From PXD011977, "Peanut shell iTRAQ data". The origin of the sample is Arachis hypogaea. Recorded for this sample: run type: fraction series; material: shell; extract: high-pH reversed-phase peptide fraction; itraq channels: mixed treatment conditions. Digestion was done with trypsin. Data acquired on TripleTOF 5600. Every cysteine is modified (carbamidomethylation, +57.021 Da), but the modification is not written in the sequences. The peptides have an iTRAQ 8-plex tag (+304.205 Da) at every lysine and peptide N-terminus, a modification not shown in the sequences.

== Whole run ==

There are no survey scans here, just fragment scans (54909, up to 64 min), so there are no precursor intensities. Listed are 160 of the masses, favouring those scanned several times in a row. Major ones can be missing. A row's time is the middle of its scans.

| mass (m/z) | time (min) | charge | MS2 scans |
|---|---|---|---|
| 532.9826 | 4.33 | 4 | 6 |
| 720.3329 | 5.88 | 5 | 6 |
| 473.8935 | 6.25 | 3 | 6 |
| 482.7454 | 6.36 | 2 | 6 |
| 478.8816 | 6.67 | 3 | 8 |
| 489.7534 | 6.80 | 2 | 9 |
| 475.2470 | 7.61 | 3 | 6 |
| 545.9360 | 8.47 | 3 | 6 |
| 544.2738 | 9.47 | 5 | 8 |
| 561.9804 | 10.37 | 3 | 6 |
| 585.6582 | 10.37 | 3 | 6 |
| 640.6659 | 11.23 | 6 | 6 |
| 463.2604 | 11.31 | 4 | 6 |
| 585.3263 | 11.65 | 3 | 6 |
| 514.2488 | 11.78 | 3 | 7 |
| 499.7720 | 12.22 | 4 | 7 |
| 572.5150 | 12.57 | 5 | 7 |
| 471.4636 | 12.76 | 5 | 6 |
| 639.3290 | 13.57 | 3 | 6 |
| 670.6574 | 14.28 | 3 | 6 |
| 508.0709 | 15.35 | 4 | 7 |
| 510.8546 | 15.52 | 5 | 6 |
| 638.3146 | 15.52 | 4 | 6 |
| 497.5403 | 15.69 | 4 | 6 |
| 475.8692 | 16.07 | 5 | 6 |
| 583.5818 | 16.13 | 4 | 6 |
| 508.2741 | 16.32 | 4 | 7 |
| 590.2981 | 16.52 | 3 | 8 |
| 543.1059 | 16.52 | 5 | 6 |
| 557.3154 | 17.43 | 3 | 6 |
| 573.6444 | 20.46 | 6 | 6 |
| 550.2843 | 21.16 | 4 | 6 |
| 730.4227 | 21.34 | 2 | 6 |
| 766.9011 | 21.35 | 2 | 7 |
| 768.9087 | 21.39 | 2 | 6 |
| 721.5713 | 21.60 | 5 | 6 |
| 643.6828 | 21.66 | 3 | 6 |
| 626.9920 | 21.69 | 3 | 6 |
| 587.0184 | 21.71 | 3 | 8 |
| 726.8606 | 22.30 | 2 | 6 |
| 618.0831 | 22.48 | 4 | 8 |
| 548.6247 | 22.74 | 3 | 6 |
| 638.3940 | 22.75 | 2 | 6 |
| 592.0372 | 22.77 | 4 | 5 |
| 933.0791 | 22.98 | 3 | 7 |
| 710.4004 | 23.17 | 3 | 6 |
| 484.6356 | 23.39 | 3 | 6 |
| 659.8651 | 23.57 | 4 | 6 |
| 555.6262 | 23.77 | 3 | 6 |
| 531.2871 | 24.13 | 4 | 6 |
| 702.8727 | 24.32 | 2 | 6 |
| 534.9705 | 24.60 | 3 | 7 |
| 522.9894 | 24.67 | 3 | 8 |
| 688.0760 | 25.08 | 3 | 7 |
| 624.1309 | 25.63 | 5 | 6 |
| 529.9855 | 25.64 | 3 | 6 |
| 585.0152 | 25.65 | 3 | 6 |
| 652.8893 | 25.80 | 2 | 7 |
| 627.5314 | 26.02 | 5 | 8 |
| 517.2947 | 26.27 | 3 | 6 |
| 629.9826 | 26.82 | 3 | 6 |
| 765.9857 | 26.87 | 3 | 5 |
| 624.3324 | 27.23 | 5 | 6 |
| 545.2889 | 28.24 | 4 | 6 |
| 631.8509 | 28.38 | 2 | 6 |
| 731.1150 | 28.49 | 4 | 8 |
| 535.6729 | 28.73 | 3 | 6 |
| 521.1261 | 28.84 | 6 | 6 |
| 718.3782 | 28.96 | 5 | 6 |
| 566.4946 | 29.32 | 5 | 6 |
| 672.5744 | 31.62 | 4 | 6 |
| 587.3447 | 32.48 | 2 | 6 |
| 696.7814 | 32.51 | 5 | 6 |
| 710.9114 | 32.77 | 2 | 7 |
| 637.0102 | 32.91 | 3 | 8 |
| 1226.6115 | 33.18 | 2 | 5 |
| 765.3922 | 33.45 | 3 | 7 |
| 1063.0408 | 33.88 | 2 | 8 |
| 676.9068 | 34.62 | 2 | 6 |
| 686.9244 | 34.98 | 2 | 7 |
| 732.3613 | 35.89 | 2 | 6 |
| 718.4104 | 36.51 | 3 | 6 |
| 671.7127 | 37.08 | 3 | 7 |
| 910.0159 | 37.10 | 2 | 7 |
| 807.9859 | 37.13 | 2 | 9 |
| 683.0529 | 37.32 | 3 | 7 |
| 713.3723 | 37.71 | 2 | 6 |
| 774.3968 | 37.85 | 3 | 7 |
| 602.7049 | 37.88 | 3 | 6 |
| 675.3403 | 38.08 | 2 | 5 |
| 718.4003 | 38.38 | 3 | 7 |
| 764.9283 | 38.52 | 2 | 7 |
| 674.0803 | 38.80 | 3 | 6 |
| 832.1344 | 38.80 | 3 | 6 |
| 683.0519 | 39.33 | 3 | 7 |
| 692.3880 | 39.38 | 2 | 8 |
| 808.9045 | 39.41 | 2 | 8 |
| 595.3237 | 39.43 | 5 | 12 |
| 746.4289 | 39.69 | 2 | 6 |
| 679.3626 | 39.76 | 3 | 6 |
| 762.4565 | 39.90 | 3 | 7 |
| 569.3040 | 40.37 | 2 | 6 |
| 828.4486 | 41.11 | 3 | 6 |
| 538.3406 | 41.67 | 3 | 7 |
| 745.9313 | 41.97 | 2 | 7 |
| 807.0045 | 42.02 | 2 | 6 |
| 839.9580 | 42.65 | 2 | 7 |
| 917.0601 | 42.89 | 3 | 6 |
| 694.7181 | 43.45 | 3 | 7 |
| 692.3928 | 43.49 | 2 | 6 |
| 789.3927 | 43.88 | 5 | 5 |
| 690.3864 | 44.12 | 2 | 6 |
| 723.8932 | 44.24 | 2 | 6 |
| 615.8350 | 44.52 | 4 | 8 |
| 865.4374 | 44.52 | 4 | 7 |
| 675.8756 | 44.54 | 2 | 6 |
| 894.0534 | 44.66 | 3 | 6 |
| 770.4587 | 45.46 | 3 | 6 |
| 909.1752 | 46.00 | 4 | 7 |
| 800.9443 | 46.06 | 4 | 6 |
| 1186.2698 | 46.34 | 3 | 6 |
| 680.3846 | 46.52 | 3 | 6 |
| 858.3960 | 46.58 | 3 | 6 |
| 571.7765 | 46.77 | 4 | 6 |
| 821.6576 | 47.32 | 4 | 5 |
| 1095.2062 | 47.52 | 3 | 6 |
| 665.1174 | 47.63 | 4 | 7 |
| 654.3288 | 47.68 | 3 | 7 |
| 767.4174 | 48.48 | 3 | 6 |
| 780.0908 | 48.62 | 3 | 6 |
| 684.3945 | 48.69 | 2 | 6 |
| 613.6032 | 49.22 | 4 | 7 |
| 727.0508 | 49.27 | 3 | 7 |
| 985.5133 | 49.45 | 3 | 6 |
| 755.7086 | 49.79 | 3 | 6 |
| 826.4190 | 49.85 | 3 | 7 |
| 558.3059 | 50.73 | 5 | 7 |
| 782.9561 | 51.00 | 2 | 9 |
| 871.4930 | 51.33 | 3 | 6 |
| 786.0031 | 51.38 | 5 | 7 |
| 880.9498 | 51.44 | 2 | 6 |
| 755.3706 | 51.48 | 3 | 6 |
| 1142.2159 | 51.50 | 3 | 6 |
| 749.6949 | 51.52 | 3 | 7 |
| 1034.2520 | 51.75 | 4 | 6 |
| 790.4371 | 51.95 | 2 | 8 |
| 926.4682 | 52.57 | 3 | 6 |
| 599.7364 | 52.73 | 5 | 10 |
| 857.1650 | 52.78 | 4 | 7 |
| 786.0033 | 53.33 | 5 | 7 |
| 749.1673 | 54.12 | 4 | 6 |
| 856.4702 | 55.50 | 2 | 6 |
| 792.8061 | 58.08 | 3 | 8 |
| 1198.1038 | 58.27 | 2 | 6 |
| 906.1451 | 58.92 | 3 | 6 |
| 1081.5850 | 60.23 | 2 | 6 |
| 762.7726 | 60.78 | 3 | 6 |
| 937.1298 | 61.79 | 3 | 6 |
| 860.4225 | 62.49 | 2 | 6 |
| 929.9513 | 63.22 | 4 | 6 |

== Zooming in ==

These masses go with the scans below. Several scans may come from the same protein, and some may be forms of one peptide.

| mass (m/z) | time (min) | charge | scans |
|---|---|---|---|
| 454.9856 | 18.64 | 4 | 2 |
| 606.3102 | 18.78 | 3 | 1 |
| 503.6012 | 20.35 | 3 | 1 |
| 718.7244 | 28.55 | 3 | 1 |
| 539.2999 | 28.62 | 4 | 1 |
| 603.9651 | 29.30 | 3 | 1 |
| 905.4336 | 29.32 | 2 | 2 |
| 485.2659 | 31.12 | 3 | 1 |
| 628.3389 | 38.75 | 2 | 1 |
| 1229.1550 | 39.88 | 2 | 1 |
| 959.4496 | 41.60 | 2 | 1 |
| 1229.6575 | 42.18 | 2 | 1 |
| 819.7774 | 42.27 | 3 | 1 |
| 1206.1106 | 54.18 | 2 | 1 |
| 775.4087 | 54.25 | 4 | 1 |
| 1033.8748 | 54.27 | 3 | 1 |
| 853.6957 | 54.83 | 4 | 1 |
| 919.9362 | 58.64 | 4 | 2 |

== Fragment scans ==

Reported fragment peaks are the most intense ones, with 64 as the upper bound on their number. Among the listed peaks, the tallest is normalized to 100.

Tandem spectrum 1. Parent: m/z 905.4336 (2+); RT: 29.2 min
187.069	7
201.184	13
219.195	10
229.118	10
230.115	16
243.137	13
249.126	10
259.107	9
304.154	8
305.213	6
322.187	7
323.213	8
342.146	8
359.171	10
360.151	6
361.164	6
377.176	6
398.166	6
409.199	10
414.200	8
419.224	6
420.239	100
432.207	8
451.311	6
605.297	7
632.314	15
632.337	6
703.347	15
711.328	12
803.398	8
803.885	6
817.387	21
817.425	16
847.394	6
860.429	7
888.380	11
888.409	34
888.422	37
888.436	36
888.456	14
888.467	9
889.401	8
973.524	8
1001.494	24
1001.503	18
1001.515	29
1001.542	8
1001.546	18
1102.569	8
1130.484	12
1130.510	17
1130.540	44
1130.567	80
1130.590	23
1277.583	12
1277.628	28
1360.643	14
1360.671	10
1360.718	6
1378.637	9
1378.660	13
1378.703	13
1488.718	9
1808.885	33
Assigned peaks: 187.069 -> y2-H2O+ | 304.154 -> y3+ | 305.213 -> cleaved tag | 398.166 -> int. PDAN | 414.200 -> y4-H2O+ | 420.239 -> b1+ | 432.207 -> y4+ | 632.314 -> b3+ | 703.347 -> b4+ | 817.387 -> b5+ | 888.436 -> b6+ | 973.524 -> a7+ | 1001.515 -> b7+ | 1102.569 -> a8+ | 1130.567 -> b8+ | 1277.628 -> b9+ | 1360.671 -> b10-H2O+ | 1378.660 -> b10+ | 1488.718 -> b11-H2O+
Call: DPDANALEFTQVEG
Assignment confidence: very high

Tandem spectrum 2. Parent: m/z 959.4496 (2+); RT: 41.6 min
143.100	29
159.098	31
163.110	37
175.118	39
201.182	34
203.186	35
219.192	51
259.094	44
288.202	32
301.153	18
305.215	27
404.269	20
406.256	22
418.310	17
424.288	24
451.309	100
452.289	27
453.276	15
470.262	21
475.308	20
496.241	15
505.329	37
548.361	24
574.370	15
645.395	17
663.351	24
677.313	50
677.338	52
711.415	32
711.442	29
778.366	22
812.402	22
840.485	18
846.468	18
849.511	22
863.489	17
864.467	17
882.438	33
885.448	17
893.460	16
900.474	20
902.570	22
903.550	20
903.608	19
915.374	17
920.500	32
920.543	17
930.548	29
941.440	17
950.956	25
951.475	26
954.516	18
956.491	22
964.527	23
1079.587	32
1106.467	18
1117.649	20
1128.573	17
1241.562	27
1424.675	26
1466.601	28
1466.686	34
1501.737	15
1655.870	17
Assigned peaks: 175.118 -> y1+ | 288.202 -> y2+ | 305.215 -> cleaved tag | 424.288 -> a1+ | 452.289 -> b1+ | 677.338 -> y5+ | 950.956 -> precursor-NH3++
Call: FTQMQWDMEELR
Assignment confidence: high

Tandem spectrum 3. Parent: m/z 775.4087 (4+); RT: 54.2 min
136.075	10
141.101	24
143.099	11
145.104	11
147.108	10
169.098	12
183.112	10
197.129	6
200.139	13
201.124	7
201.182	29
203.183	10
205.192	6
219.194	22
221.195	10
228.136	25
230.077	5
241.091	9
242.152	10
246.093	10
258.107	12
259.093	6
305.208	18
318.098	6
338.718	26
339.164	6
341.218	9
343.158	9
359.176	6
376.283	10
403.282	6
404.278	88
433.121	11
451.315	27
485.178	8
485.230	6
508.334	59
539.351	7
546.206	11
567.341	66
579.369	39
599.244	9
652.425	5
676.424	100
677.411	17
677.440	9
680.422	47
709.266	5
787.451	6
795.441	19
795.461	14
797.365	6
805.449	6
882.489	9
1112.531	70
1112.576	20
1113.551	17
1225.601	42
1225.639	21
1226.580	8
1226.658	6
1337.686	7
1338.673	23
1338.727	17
Assigned peaks: 136.075 -> Imm-Y | 141.101 -> int. PA-CO | 169.098 -> int. PA | 258.107 -> int. QE | 305.208 -> cleaved tag | 338.718 -> y4++ | 341.218 -> int. LLN | 376.283 -> a1+ | 404.278 -> b1+ | 451.315 -> y1+ | 485.230 -> int. NLQE | 508.334 -> y2+ | 539.351 -> a2+ | 567.341 -> b2+ | 579.369 -> y3+ | 652.425 -> a3+ | 676.424 -> y4+ | 680.422 -> b3+ | 787.451 -> y5-H2O+ | 795.461 -> b4+ | 882.489 -> b5+ | 1112.531 -> b7+ | 1225.639 -> b8+ | 1338.727 -> b9+
Call: VYLN[+0.9840]SDDLLLNLQEMNLEPAGK
Assignment confidence: very high

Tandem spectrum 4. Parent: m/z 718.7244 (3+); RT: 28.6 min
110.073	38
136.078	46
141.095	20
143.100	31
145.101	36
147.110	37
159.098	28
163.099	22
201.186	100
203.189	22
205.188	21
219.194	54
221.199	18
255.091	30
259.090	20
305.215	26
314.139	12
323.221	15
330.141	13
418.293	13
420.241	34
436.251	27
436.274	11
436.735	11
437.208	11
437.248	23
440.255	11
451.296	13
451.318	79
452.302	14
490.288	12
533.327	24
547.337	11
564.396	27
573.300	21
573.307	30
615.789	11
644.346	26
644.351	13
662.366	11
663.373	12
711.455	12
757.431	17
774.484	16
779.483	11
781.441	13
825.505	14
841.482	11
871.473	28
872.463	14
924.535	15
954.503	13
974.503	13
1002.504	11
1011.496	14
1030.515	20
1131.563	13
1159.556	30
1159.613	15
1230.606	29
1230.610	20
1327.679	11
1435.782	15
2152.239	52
Assigned peaks: 110.073 -> Imm-H | 436.251 -> b1+ | 436.735 -> b5++ | 451.318 -> y1+ | 564.396 -> y2+ | 573.307 -> b2+ | 644.351 -> b3+ | 757.431 -> b4+ | 825.505 -> y4+ | 872.463 -> b5+ | 1030.515 -> b7+ | 1159.556 -> b8+ | 1230.610 -> b9+
Call: MHALDTGEAVNFLK
Assignment confidence: very high

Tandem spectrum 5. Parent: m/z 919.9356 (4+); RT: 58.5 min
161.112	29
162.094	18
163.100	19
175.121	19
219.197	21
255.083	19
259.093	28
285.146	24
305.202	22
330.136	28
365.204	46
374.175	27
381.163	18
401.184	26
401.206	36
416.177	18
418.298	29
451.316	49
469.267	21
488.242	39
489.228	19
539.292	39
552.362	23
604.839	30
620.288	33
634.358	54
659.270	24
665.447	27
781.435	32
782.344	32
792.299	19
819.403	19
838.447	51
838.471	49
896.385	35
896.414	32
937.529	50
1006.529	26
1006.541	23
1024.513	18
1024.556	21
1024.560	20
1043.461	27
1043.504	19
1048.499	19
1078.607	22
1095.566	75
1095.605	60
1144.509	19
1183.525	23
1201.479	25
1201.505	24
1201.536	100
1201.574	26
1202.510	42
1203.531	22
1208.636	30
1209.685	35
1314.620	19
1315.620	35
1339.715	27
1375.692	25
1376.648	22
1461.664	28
Assigned peaks: 175.121 -> y1+ | 374.175 -> int. IME | 418.298 -> b1+ | 488.242 -> y4+ | 781.435 -> b4+ | 782.344 -> y6+ | 838.471 -> b5+ | 896.385 -> y7+ | 937.529 -> b6+ | 1006.541 -> b7-H2O+ | 1024.560 -> b7+ | 1043.461 -> y8+ | 1095.605 -> b8+ | 1144.509 -> y9+ | 1183.525 -> y10-H2O+ | 1201.536 -> y10+ | 1314.620 -> y11+ | 1315.620 -> y11+ M+1 | 1339.715 -> b10+ | 1461.664 -> y12+
Call: ITDFGVSAIMESTSGQANTFIGTFNYMSPER with an M+1 precursor
Assignment confidence: high
Alternative assignments: ITDFGVSAIMESTSGQAN[+0.9840]TFIGTFNYMSPER - very low

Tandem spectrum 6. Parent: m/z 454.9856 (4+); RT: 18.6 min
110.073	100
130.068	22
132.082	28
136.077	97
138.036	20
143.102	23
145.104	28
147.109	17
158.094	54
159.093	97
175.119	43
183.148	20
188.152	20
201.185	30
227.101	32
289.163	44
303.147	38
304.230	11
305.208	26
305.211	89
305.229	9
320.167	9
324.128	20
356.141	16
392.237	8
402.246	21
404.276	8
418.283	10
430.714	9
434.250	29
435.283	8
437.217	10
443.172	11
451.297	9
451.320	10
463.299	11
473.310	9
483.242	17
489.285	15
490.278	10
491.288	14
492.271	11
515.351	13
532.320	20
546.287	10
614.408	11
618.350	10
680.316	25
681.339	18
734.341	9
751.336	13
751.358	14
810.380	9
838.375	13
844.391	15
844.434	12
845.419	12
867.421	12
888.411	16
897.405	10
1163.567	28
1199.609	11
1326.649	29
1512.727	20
Assigned peaks: 136.077 -> Imm-Y | 158.094 -> y1-NH3+ | 159.093 -> Imm-W | 175.119 -> y1+ | 289.163 -> y3+ | 305.211 -> cleaved tag | 402.246 -> y4+ | 463.299 -> a1+ | 489.285 -> y5+ | 491.288 -> b1+ | 1163.567 -> y10+ | 1199.609 -> b6+ | 1326.649 -> y11+
Call: WYYRPEESIGGR
Assignment confidence: very high

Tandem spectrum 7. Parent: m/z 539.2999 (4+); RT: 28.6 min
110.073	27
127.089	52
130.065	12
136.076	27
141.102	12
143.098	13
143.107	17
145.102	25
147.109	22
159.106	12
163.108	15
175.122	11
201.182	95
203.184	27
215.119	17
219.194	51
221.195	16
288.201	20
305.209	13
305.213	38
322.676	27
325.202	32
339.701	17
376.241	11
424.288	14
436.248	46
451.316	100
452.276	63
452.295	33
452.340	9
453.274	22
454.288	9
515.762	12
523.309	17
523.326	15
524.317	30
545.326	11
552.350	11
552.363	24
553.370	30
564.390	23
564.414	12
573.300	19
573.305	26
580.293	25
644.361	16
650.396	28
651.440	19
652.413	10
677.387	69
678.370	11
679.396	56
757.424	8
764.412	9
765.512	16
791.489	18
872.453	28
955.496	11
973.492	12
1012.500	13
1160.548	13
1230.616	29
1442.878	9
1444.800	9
Same neutral mass as scan 4, in a different charge state and at about the same time. Recurring here: that scan's b1+, b2+, b3+, b4+, b5+, b9+ and y1+.
Assigned peaks: 110.073 -> Imm-H | 305.209 -> cleaved tag | 322.676 -> b3++ | 436.248 -> b1+ | 451.316 -> y1+ | 454.288 -> y5-NH3++ | 515.762 -> b7++ | 545.326 -> a2+ | 564.414 -> y2+ | 573.305 -> b2+ | 580.293 -> b8++ | 644.361 -> b3+ | 757.424 -> b4+ | 872.453 -> b5+ | 955.496 -> b6-H2O+ | 973.492 -> b6+ | 1012.500 -> b7-H2O+ | 1230.616 -> b9+
Call: MHALDTGEAVNFLK
Assignment confidence: very high

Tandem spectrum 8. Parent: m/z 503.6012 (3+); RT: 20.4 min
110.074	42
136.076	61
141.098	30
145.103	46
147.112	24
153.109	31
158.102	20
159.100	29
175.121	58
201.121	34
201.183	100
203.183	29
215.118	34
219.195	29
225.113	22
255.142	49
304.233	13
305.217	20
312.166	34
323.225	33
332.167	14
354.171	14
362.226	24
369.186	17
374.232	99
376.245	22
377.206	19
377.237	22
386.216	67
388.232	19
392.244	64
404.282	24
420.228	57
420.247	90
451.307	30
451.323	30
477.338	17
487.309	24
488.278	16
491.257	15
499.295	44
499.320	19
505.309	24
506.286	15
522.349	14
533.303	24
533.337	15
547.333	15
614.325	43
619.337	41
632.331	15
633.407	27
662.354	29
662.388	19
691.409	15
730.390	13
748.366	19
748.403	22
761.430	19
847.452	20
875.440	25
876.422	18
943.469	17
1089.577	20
Assigned peaks: 175.121 -> y1+ | 255.142 -> y2-NH3+ | 312.166 -> y3-NH3+ | 369.186 -> y4-NH3+ | 386.216 -> y4+ | 392.244 -> b1+ | 477.338 -> a2+ | 487.309 -> b2-H2O+ | 499.295 -> y5+ | 614.325 -> y6+ | 730.390 -> b4-NH3+ | 875.440 -> y8+
Call: SLQNFDIGGPR with an M+1 precursor
Assignment confidence: moderate

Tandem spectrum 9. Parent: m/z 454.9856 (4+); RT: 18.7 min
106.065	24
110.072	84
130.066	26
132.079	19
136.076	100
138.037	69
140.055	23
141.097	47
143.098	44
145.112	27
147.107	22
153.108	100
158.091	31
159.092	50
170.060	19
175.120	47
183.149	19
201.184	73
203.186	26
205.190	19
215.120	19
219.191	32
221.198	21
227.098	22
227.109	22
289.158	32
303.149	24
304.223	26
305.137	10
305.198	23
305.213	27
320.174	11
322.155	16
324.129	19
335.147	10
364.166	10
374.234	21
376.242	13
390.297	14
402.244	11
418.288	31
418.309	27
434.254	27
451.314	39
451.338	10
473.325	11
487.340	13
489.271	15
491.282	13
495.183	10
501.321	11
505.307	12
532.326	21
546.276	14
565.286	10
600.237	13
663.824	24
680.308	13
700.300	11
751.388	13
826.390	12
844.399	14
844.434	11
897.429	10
The same precursor as scan 6 and at about the same time. The peaks in common include that scan's b1+, y1+, y3+ and y4+.
Assigned peaks: 136.076 -> Imm-Y | 158.091 -> y1-NH3+ | 159.092 -> Imm-W | 175.120 -> y1+ | 289.158 -> y3+ | 402.244 -> y4+ | 489.271 -> y5+ | 491.282 -> b1+ | 663.824 -> y11++ | 826.390 -> y8-H2O+ | 844.399 -> y8+
Call: WYYRPEESIGGR
Assignment confidence: very high

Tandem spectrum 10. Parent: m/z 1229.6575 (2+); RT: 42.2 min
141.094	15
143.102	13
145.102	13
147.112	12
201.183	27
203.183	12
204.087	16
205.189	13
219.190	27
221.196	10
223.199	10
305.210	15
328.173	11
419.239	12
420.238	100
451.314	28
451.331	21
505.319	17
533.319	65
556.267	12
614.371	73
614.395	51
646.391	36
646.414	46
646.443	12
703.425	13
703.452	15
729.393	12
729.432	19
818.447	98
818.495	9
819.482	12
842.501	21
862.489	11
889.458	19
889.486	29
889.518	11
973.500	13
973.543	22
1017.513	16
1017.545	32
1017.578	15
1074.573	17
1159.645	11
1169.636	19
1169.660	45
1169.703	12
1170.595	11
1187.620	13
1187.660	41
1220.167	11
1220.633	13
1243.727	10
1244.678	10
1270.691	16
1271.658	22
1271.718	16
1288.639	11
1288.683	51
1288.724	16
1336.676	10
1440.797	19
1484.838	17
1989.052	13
Assigned peaks: 305.210 -> cleaved tag | 420.238 -> b1+ | 451.314 -> y1+ | 505.319 -> a2+ | 533.319 -> b2+ | 614.371 -> y2+ | 646.414 -> b3+ | 703.425 -> b4+ | 818.447 -> b5+ | 842.501 -> y4+ | 889.486 -> b6+ | 973.543 -> y5+ | 1017.545 -> b7+ | 1074.573 -> b8+ | 1169.636 -> b9-H2O+ | 1169.660 -> y7+ | 1187.660 -> b9+ | 1220.167 -> precursor-H2O++ | 1270.691 -> y8+ | 1271.658 -> b10-NH3+ | 1288.724 -> b10+ | 1440.797 -> y10+ | 1484.838 -> b12+ | 1989.052 -> b16-H2O+
Call: DLIGN[+0.9840]AQGLTPVMLDYK with an M+1 precursor
Assignment confidence: high

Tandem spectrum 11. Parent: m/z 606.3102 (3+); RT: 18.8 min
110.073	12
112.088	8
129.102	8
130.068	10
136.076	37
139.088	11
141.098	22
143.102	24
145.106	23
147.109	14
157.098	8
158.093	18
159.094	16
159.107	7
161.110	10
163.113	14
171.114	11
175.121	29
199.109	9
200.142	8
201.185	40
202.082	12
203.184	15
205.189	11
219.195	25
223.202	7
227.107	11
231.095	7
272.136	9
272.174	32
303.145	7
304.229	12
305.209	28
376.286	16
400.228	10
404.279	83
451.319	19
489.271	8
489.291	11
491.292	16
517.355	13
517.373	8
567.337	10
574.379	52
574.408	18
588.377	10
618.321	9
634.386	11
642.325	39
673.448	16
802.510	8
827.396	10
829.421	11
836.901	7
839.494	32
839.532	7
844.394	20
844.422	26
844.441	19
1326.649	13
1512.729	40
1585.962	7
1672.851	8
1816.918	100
The same neutral mass as scan 6, in a different charge state and at about the same time. Recurring here: that scan's b1+, y1+ and y11+.
Assigned peaks: 112.088 -> Imm-R-NH3 | 136.076 -> Imm-Y | 158.093 -> y1-NH3+ | 159.094 -> Imm-W | 175.121 -> y1+ | 272.136 -> y3-NH3+ | 489.271 -> y5+ | 491.292 -> b1+ | 618.321 -> y6+ | 827.396 -> y8-NH3+ | 844.422 -> y8+ | 1326.649 -> y11+
Call: WYYRPEESIGGR
Assignment confidence: high

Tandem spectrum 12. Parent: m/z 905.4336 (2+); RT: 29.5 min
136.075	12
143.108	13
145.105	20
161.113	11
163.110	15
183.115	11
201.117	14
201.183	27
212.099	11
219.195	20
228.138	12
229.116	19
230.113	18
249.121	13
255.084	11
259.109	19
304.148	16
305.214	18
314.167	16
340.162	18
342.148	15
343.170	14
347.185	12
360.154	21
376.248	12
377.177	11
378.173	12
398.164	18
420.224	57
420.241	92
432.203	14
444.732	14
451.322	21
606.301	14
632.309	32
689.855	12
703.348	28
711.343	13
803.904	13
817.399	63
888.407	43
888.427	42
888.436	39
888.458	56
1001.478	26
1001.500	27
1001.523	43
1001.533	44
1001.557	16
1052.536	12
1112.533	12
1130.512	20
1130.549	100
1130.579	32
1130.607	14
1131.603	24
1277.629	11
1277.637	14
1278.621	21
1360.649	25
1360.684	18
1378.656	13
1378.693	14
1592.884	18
The same precursor as scan 1 and at about the same time. The peaks in common include scan 1's b4+, b5+, b6+, b7+, b8+, b9+, y3+ and y4+.
Assigned peaks: 304.148 -> y3+ | 305.214 -> cleaved tag | 398.164 -> int. PDAN | 420.241 -> b1+ | 432.203 -> y4+ | 632.309 -> b3+ | 703.348 -> b4+ | 817.399 -> b5+ | 888.436 -> b6+ | 1001.523 -> b7+ | 1112.533 -> b8-H2O+ | 1130.549 -> b8+ | 1277.629 -> b9+ | 1360.684 -> b10-H2O+ | 1378.693 -> b10+
Call: DPDANALEFTQVEG
Assignment confidence: very high

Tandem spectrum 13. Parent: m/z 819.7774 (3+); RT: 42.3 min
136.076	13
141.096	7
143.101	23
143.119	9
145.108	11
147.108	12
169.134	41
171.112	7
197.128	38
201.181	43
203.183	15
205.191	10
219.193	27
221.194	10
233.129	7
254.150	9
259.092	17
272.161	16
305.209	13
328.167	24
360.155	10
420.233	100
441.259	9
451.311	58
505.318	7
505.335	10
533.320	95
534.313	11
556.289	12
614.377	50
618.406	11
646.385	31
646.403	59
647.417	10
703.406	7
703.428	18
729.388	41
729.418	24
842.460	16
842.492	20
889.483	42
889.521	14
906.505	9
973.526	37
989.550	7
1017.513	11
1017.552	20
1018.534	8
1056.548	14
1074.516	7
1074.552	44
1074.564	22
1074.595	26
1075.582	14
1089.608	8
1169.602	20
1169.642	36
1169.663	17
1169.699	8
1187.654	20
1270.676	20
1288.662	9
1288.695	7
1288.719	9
Assigned peaks: 136.076 -> Imm-Y | 169.134 -> int. PV-CO | 171.112 -> int. IG | 197.128 -> int. PV | 305.209 -> cleaved tag | 328.167 -> int. PVM | 360.155 -> int. MLD | 420.233 -> b1+ | 451.311 -> y1+ | 505.335 -> a2+ | 533.320 -> b2+ | 614.377 -> y2+ | 618.406 -> a3+ | 646.403 -> b3+ | 703.428 -> b4+ | 729.418 -> y3+ | 842.492 -> y4+ | 889.483 -> b6+ | 973.526 -> y5+ | 989.550 -> a7+ | 1017.552 -> b7+ | 1056.548 -> b8-H2O+ | 1074.564 -> b8+ | 1169.642 -> b9-H2O+ | 1169.663 -> y7+ | 1187.654 -> b9+ | 1270.676 -> b10-H2O+ | 1288.695 -> b10+
Call: DLIGN[+0.9840]AQGLTPVMLDYK
Assignment confidence: high

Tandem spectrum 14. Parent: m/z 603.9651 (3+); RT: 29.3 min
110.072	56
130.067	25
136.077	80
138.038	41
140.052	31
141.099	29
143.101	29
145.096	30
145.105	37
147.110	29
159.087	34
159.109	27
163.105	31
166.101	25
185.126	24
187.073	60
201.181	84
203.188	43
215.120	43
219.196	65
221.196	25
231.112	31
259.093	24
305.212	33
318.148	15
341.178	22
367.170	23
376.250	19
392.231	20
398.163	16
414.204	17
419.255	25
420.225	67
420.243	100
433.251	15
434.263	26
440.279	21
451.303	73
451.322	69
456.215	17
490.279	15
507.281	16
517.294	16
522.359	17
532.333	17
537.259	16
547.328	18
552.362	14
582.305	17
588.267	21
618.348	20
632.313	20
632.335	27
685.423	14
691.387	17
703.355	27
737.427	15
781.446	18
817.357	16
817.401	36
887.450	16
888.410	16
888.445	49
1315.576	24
Same neutral mass as scan 1, at another charge and at about the same time. The peaks in common include scan 1's b1+, b3+, b4+, b5+ and b6+.
Assigned peaks: 187.073 -> y2-H2O+ | 305.212 -> cleaved tag | 414.204 -> y4-H2O+ | 420.243 -> b1+ | 517.294 -> b2+ | 632.313 -> b3+ | 703.355 -> b4+ | 817.401 -> b5+ | 888.445 -> b6+
Call: DPDANALEFTQVEG
Assignment confidence: high

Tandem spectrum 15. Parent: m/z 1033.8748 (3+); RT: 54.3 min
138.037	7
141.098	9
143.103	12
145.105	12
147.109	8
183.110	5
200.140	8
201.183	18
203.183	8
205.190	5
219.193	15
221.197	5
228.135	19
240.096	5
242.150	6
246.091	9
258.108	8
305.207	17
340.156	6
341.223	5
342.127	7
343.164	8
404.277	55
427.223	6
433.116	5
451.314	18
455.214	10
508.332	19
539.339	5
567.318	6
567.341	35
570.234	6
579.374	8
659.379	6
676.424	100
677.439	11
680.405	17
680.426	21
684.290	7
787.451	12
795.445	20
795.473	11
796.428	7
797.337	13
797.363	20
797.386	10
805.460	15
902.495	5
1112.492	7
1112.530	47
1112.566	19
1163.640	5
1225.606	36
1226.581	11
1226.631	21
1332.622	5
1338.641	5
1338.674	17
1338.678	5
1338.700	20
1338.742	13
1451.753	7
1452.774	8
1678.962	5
Assigned peaks: 228.135 -> int. LN | 240.096 -> int. QE-H2O | 258.108 -> int. QE | 404.277 -> b1+ | 433.116 -> int. N[+0.9840]SDD | 451.314 -> y1+ | 508.332 -> y2+ | 539.339 -> a2+ | 567.341 -> b2+ | 579.374 -> y3+ | 676.424 -> y4+ | 680.426 -> b3+ | 787.451 -> y5-H2O+ | 795.445 -> b4+ | 805.460 -> y5+ | 1112.530 -> b7+ | 1163.640 -> y8+ | 1225.606 -> b8+ | 1338.700 -> b9+ | 1451.753 -> b10+
Call: VYLN[+0.9840]SDDLLLNLQEMNLEPAGK with an M+1 precursor
Assignment confidence: low
Alternative assignments: VYLN[+0.9840]SDDLLLN[+0.9840]LQEMNLEPAGK - very low; VYLN[+0.9840]SDDLLLNLQ[+0.9840]EMNLEPAGK - very low

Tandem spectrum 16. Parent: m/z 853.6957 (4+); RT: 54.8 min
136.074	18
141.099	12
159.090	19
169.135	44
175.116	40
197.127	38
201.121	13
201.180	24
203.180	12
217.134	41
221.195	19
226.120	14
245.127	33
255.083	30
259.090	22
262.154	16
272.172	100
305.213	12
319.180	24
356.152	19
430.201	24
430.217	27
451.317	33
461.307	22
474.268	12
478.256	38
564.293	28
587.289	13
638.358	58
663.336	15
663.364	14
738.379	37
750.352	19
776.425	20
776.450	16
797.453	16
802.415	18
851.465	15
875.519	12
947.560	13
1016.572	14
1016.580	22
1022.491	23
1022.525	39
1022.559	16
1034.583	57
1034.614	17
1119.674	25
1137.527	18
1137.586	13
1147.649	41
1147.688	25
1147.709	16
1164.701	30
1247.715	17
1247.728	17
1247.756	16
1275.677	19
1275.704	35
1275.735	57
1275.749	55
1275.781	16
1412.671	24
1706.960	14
Assigned peaks: 175.116 -> y1+ | 245.127 -> y2-NH3+ | 262.154 -> y2+ | 305.213 -> cleaved tag | 461.307 -> b1+ | 738.379 -> y6+ | 851.465 -> y7+ | 947.560 -> b5+ | 1016.580 -> b6-H2O+ | 1022.525 -> y9+ | 1034.583 -> b6+ | 1119.674 -> a7+ | 1147.688 -> b7+ | 1275.735 -> b8+ | 1412.671 -> y12+
Call: RPEFLSLQPFGQVPVFQDGNISLFESR
Assignment confidence: high

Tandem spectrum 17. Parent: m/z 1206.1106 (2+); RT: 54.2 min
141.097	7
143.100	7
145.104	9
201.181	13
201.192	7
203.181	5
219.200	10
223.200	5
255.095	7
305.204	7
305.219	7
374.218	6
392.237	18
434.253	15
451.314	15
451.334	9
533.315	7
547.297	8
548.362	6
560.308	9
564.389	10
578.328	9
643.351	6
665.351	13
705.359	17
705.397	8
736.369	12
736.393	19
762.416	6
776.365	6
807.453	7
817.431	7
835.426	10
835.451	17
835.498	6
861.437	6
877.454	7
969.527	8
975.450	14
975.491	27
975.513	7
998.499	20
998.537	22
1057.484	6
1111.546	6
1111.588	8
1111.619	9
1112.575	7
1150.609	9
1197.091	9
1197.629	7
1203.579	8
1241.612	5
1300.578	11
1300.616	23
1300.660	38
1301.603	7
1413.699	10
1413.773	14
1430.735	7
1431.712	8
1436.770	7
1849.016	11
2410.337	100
Assigned peaks: 392.237 -> b1+ | 560.308 -> b2-H2O+ | 578.328 -> b2+ | 665.351 -> b3+ | 705.359 -> y5+ | 736.393 -> b4+ | 835.451 -> b5+ | 861.437 -> y7+ | 975.491 -> y8+ | 998.537 -> b6+ | 1111.619 -> b7+ | 1197.629 -> precursor-NH3++ | 1203.579 -> y10+ | 1300.660 -> y11+ | 1436.770 -> b10+
Call: SWSAVYIPLDNVGMWNVR
Assignment confidence: very high

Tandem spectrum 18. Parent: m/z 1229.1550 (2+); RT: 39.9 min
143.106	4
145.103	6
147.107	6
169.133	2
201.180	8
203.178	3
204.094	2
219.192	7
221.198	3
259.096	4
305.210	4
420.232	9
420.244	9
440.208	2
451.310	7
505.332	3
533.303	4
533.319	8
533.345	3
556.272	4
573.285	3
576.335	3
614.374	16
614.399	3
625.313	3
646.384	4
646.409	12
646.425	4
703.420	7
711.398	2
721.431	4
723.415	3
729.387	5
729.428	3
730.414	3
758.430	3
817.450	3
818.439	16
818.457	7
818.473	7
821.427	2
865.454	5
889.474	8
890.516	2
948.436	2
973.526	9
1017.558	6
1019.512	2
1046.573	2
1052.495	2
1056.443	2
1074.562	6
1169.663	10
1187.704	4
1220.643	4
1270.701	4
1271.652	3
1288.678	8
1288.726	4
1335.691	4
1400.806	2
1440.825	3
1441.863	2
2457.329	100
The same neutral mass as scan 13, in a different charge state, but 2 min earlier. Recurring here: scan 13's b3+, b4+, b7+, b8+, y1+, y2+, y5+ and y7+.
Assigned peaks: 305.210 -> cleaved tag | 420.244 -> b1+ | 451.310 -> y1+ | 505.332 -> a2+ | 533.319 -> b2+ | 614.374 -> y2+ | 646.409 -> b3+ | 703.420 -> b4+ | 711.398 -> y3-H2O+ | 818.457 -> b5+ | 973.526 -> y5+ | 1017.558 -> b7+ | 1046.573 -> a8+ | 1074.562 -> b8+ | 1169.663 -> y7+ | 1220.643 -> precursor-NH3++ | 1270.701 -> y8+ | 1288.726 -> b10+ | 1440.825 -> y10+
Call: DLIGN[+0.9840]AQGLTPVMLDYK
Assignment confidence: very high

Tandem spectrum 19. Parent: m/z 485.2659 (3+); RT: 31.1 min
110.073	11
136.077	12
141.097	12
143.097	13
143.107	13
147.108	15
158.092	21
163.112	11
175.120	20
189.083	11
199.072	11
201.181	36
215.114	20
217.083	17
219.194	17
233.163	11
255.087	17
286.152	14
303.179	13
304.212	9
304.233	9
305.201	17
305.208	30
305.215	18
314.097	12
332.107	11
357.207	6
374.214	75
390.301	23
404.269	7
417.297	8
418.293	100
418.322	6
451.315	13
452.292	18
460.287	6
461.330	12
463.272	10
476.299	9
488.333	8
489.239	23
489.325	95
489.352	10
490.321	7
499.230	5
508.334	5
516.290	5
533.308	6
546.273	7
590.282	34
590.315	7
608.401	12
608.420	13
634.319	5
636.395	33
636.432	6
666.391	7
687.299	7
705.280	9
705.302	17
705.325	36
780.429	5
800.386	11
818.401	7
Assigned peaks: 158.092 -> y1-NH3+ | 175.120 -> y1+ | 199.072 -> int. DT-H2O | 215.114 -> y2-NH3+ | 217.083 -> int. DT | 286.152 -> y3-NH3+ | 303.179 -> y3+ | 314.097 -> int. DTD-H2O | 332.107 -> int. DTD | 374.214 -> y4+ | 390.301 -> a1+ | 418.293 -> b1+ | 461.330 -> a2+ | 489.239 -> y5+ | 489.325 -> b2+ | 590.282 -> y6+ | 608.401 -> a3+ | 636.395 -> b3+ | 687.299 -> y7-H2O+ | 705.325 -> y7+ | 800.386 -> y8-H2O+ | 818.401 -> y8+
Call: LAFLDTDAAGR
Assignment confidence: very high

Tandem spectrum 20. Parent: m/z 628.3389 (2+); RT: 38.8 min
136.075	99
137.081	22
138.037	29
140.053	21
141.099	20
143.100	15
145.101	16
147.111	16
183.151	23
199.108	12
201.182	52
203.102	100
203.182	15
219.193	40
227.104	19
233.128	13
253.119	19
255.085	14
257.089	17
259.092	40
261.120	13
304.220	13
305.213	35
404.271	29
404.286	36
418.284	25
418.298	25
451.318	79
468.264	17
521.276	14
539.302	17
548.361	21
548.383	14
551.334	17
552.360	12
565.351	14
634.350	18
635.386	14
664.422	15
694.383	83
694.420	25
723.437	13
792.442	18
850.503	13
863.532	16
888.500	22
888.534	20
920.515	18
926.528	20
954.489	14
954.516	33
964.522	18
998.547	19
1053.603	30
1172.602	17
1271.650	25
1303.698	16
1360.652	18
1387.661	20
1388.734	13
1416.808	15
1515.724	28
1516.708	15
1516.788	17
Assigned peaks: none made
Call: no peptide assigned

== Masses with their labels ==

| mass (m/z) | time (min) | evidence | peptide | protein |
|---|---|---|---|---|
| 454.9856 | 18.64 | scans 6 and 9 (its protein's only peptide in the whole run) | WYYRPEESIGGR | Chromatin remodeling protein SHL-like (A0A445CDY2) (rests on one peptide) |
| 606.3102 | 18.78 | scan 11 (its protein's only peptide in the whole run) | WYYRPEESIGGR | Chromatin remodeling protein SHL-like (A0A445CDY2) (rests on one peptide) |
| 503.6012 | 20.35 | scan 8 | SLQNFDIGGPR with an M+1 precursor (uncertain) | - |
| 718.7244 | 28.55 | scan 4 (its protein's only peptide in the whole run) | MHALDTGEAVNFLK | Starch synthase, chloroplastic/amyloplastic (A0A445CAY5) (rests on one peptide) |
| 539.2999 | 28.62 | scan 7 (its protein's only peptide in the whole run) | MHALDTGEAVNFLK | Starch synthase, chloroplastic/amyloplastic (A0A445CAY5) (rests on one peptide) |
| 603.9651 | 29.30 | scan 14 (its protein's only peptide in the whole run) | DPDANALEFTQVEG | VOC domain-containing protein (A0A445EP11) (rests on one peptide) |
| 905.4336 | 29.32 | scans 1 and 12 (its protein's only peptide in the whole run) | DPDANALEFTQVEG | VOC domain-containing protein (A0A445EP11) (rests on one peptide) |
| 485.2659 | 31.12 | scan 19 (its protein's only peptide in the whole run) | LAFLDTDAAGR | Glycerol-3-phosphate dehydrogenase (A0A445AH56) (rests on one peptide) |
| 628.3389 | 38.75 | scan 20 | not assigned | - |
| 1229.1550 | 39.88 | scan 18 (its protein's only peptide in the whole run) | DLIGN[+0.9840]AQGLTPVMLDYK | Phosphoserine aminotransferase (A0A444WUY4) (rests on one peptide) |
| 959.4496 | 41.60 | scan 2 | FTQMQWDMEELR | PX domain-containing protein (A0A445CIN3) |
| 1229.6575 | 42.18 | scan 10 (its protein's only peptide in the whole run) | DLIGN[+0.9840]AQGLTPVMLDYK with an M+1 precursor | Phosphoserine aminotransferase (A0A444WUY4) (rests on one peptide) |
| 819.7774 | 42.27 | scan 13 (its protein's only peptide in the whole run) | DLIGN[+0.9840]AQGLTPVMLDYK | Phosphoserine aminotransferase (A0A444WUY4) (rests on one peptide) |
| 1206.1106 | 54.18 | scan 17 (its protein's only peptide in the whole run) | SWSAVYIPLDNVGMWNVR | L-ascorbate oxidase (A0A444Y784) (rests on one peptide) |
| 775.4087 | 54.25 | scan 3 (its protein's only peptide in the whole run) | VYLN[+0.9840]SDDLLLNLQEMNLEPAGK | Prohibitin (A0A445A755) (rests on one peptide) |
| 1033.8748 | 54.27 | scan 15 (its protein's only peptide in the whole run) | VYLN[+0.9840]SDDLLLNLQEMNLEPAGK with an M+1 precursor (modification uncertain) | Prohibitin (A0A445A755) (rests on one peptide) |
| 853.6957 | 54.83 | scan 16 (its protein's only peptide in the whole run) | RPEFLSLQPFGQVPVFQDGNISLFESR | GST (rests on one peptide) |
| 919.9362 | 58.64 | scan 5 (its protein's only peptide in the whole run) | ITDFGVSAIMESTSGQANTFIGTFNYMSPER with an M+1 precursor | mitogen-activated protein kinase kinase (A0A445EP42) (rests on one peptide) |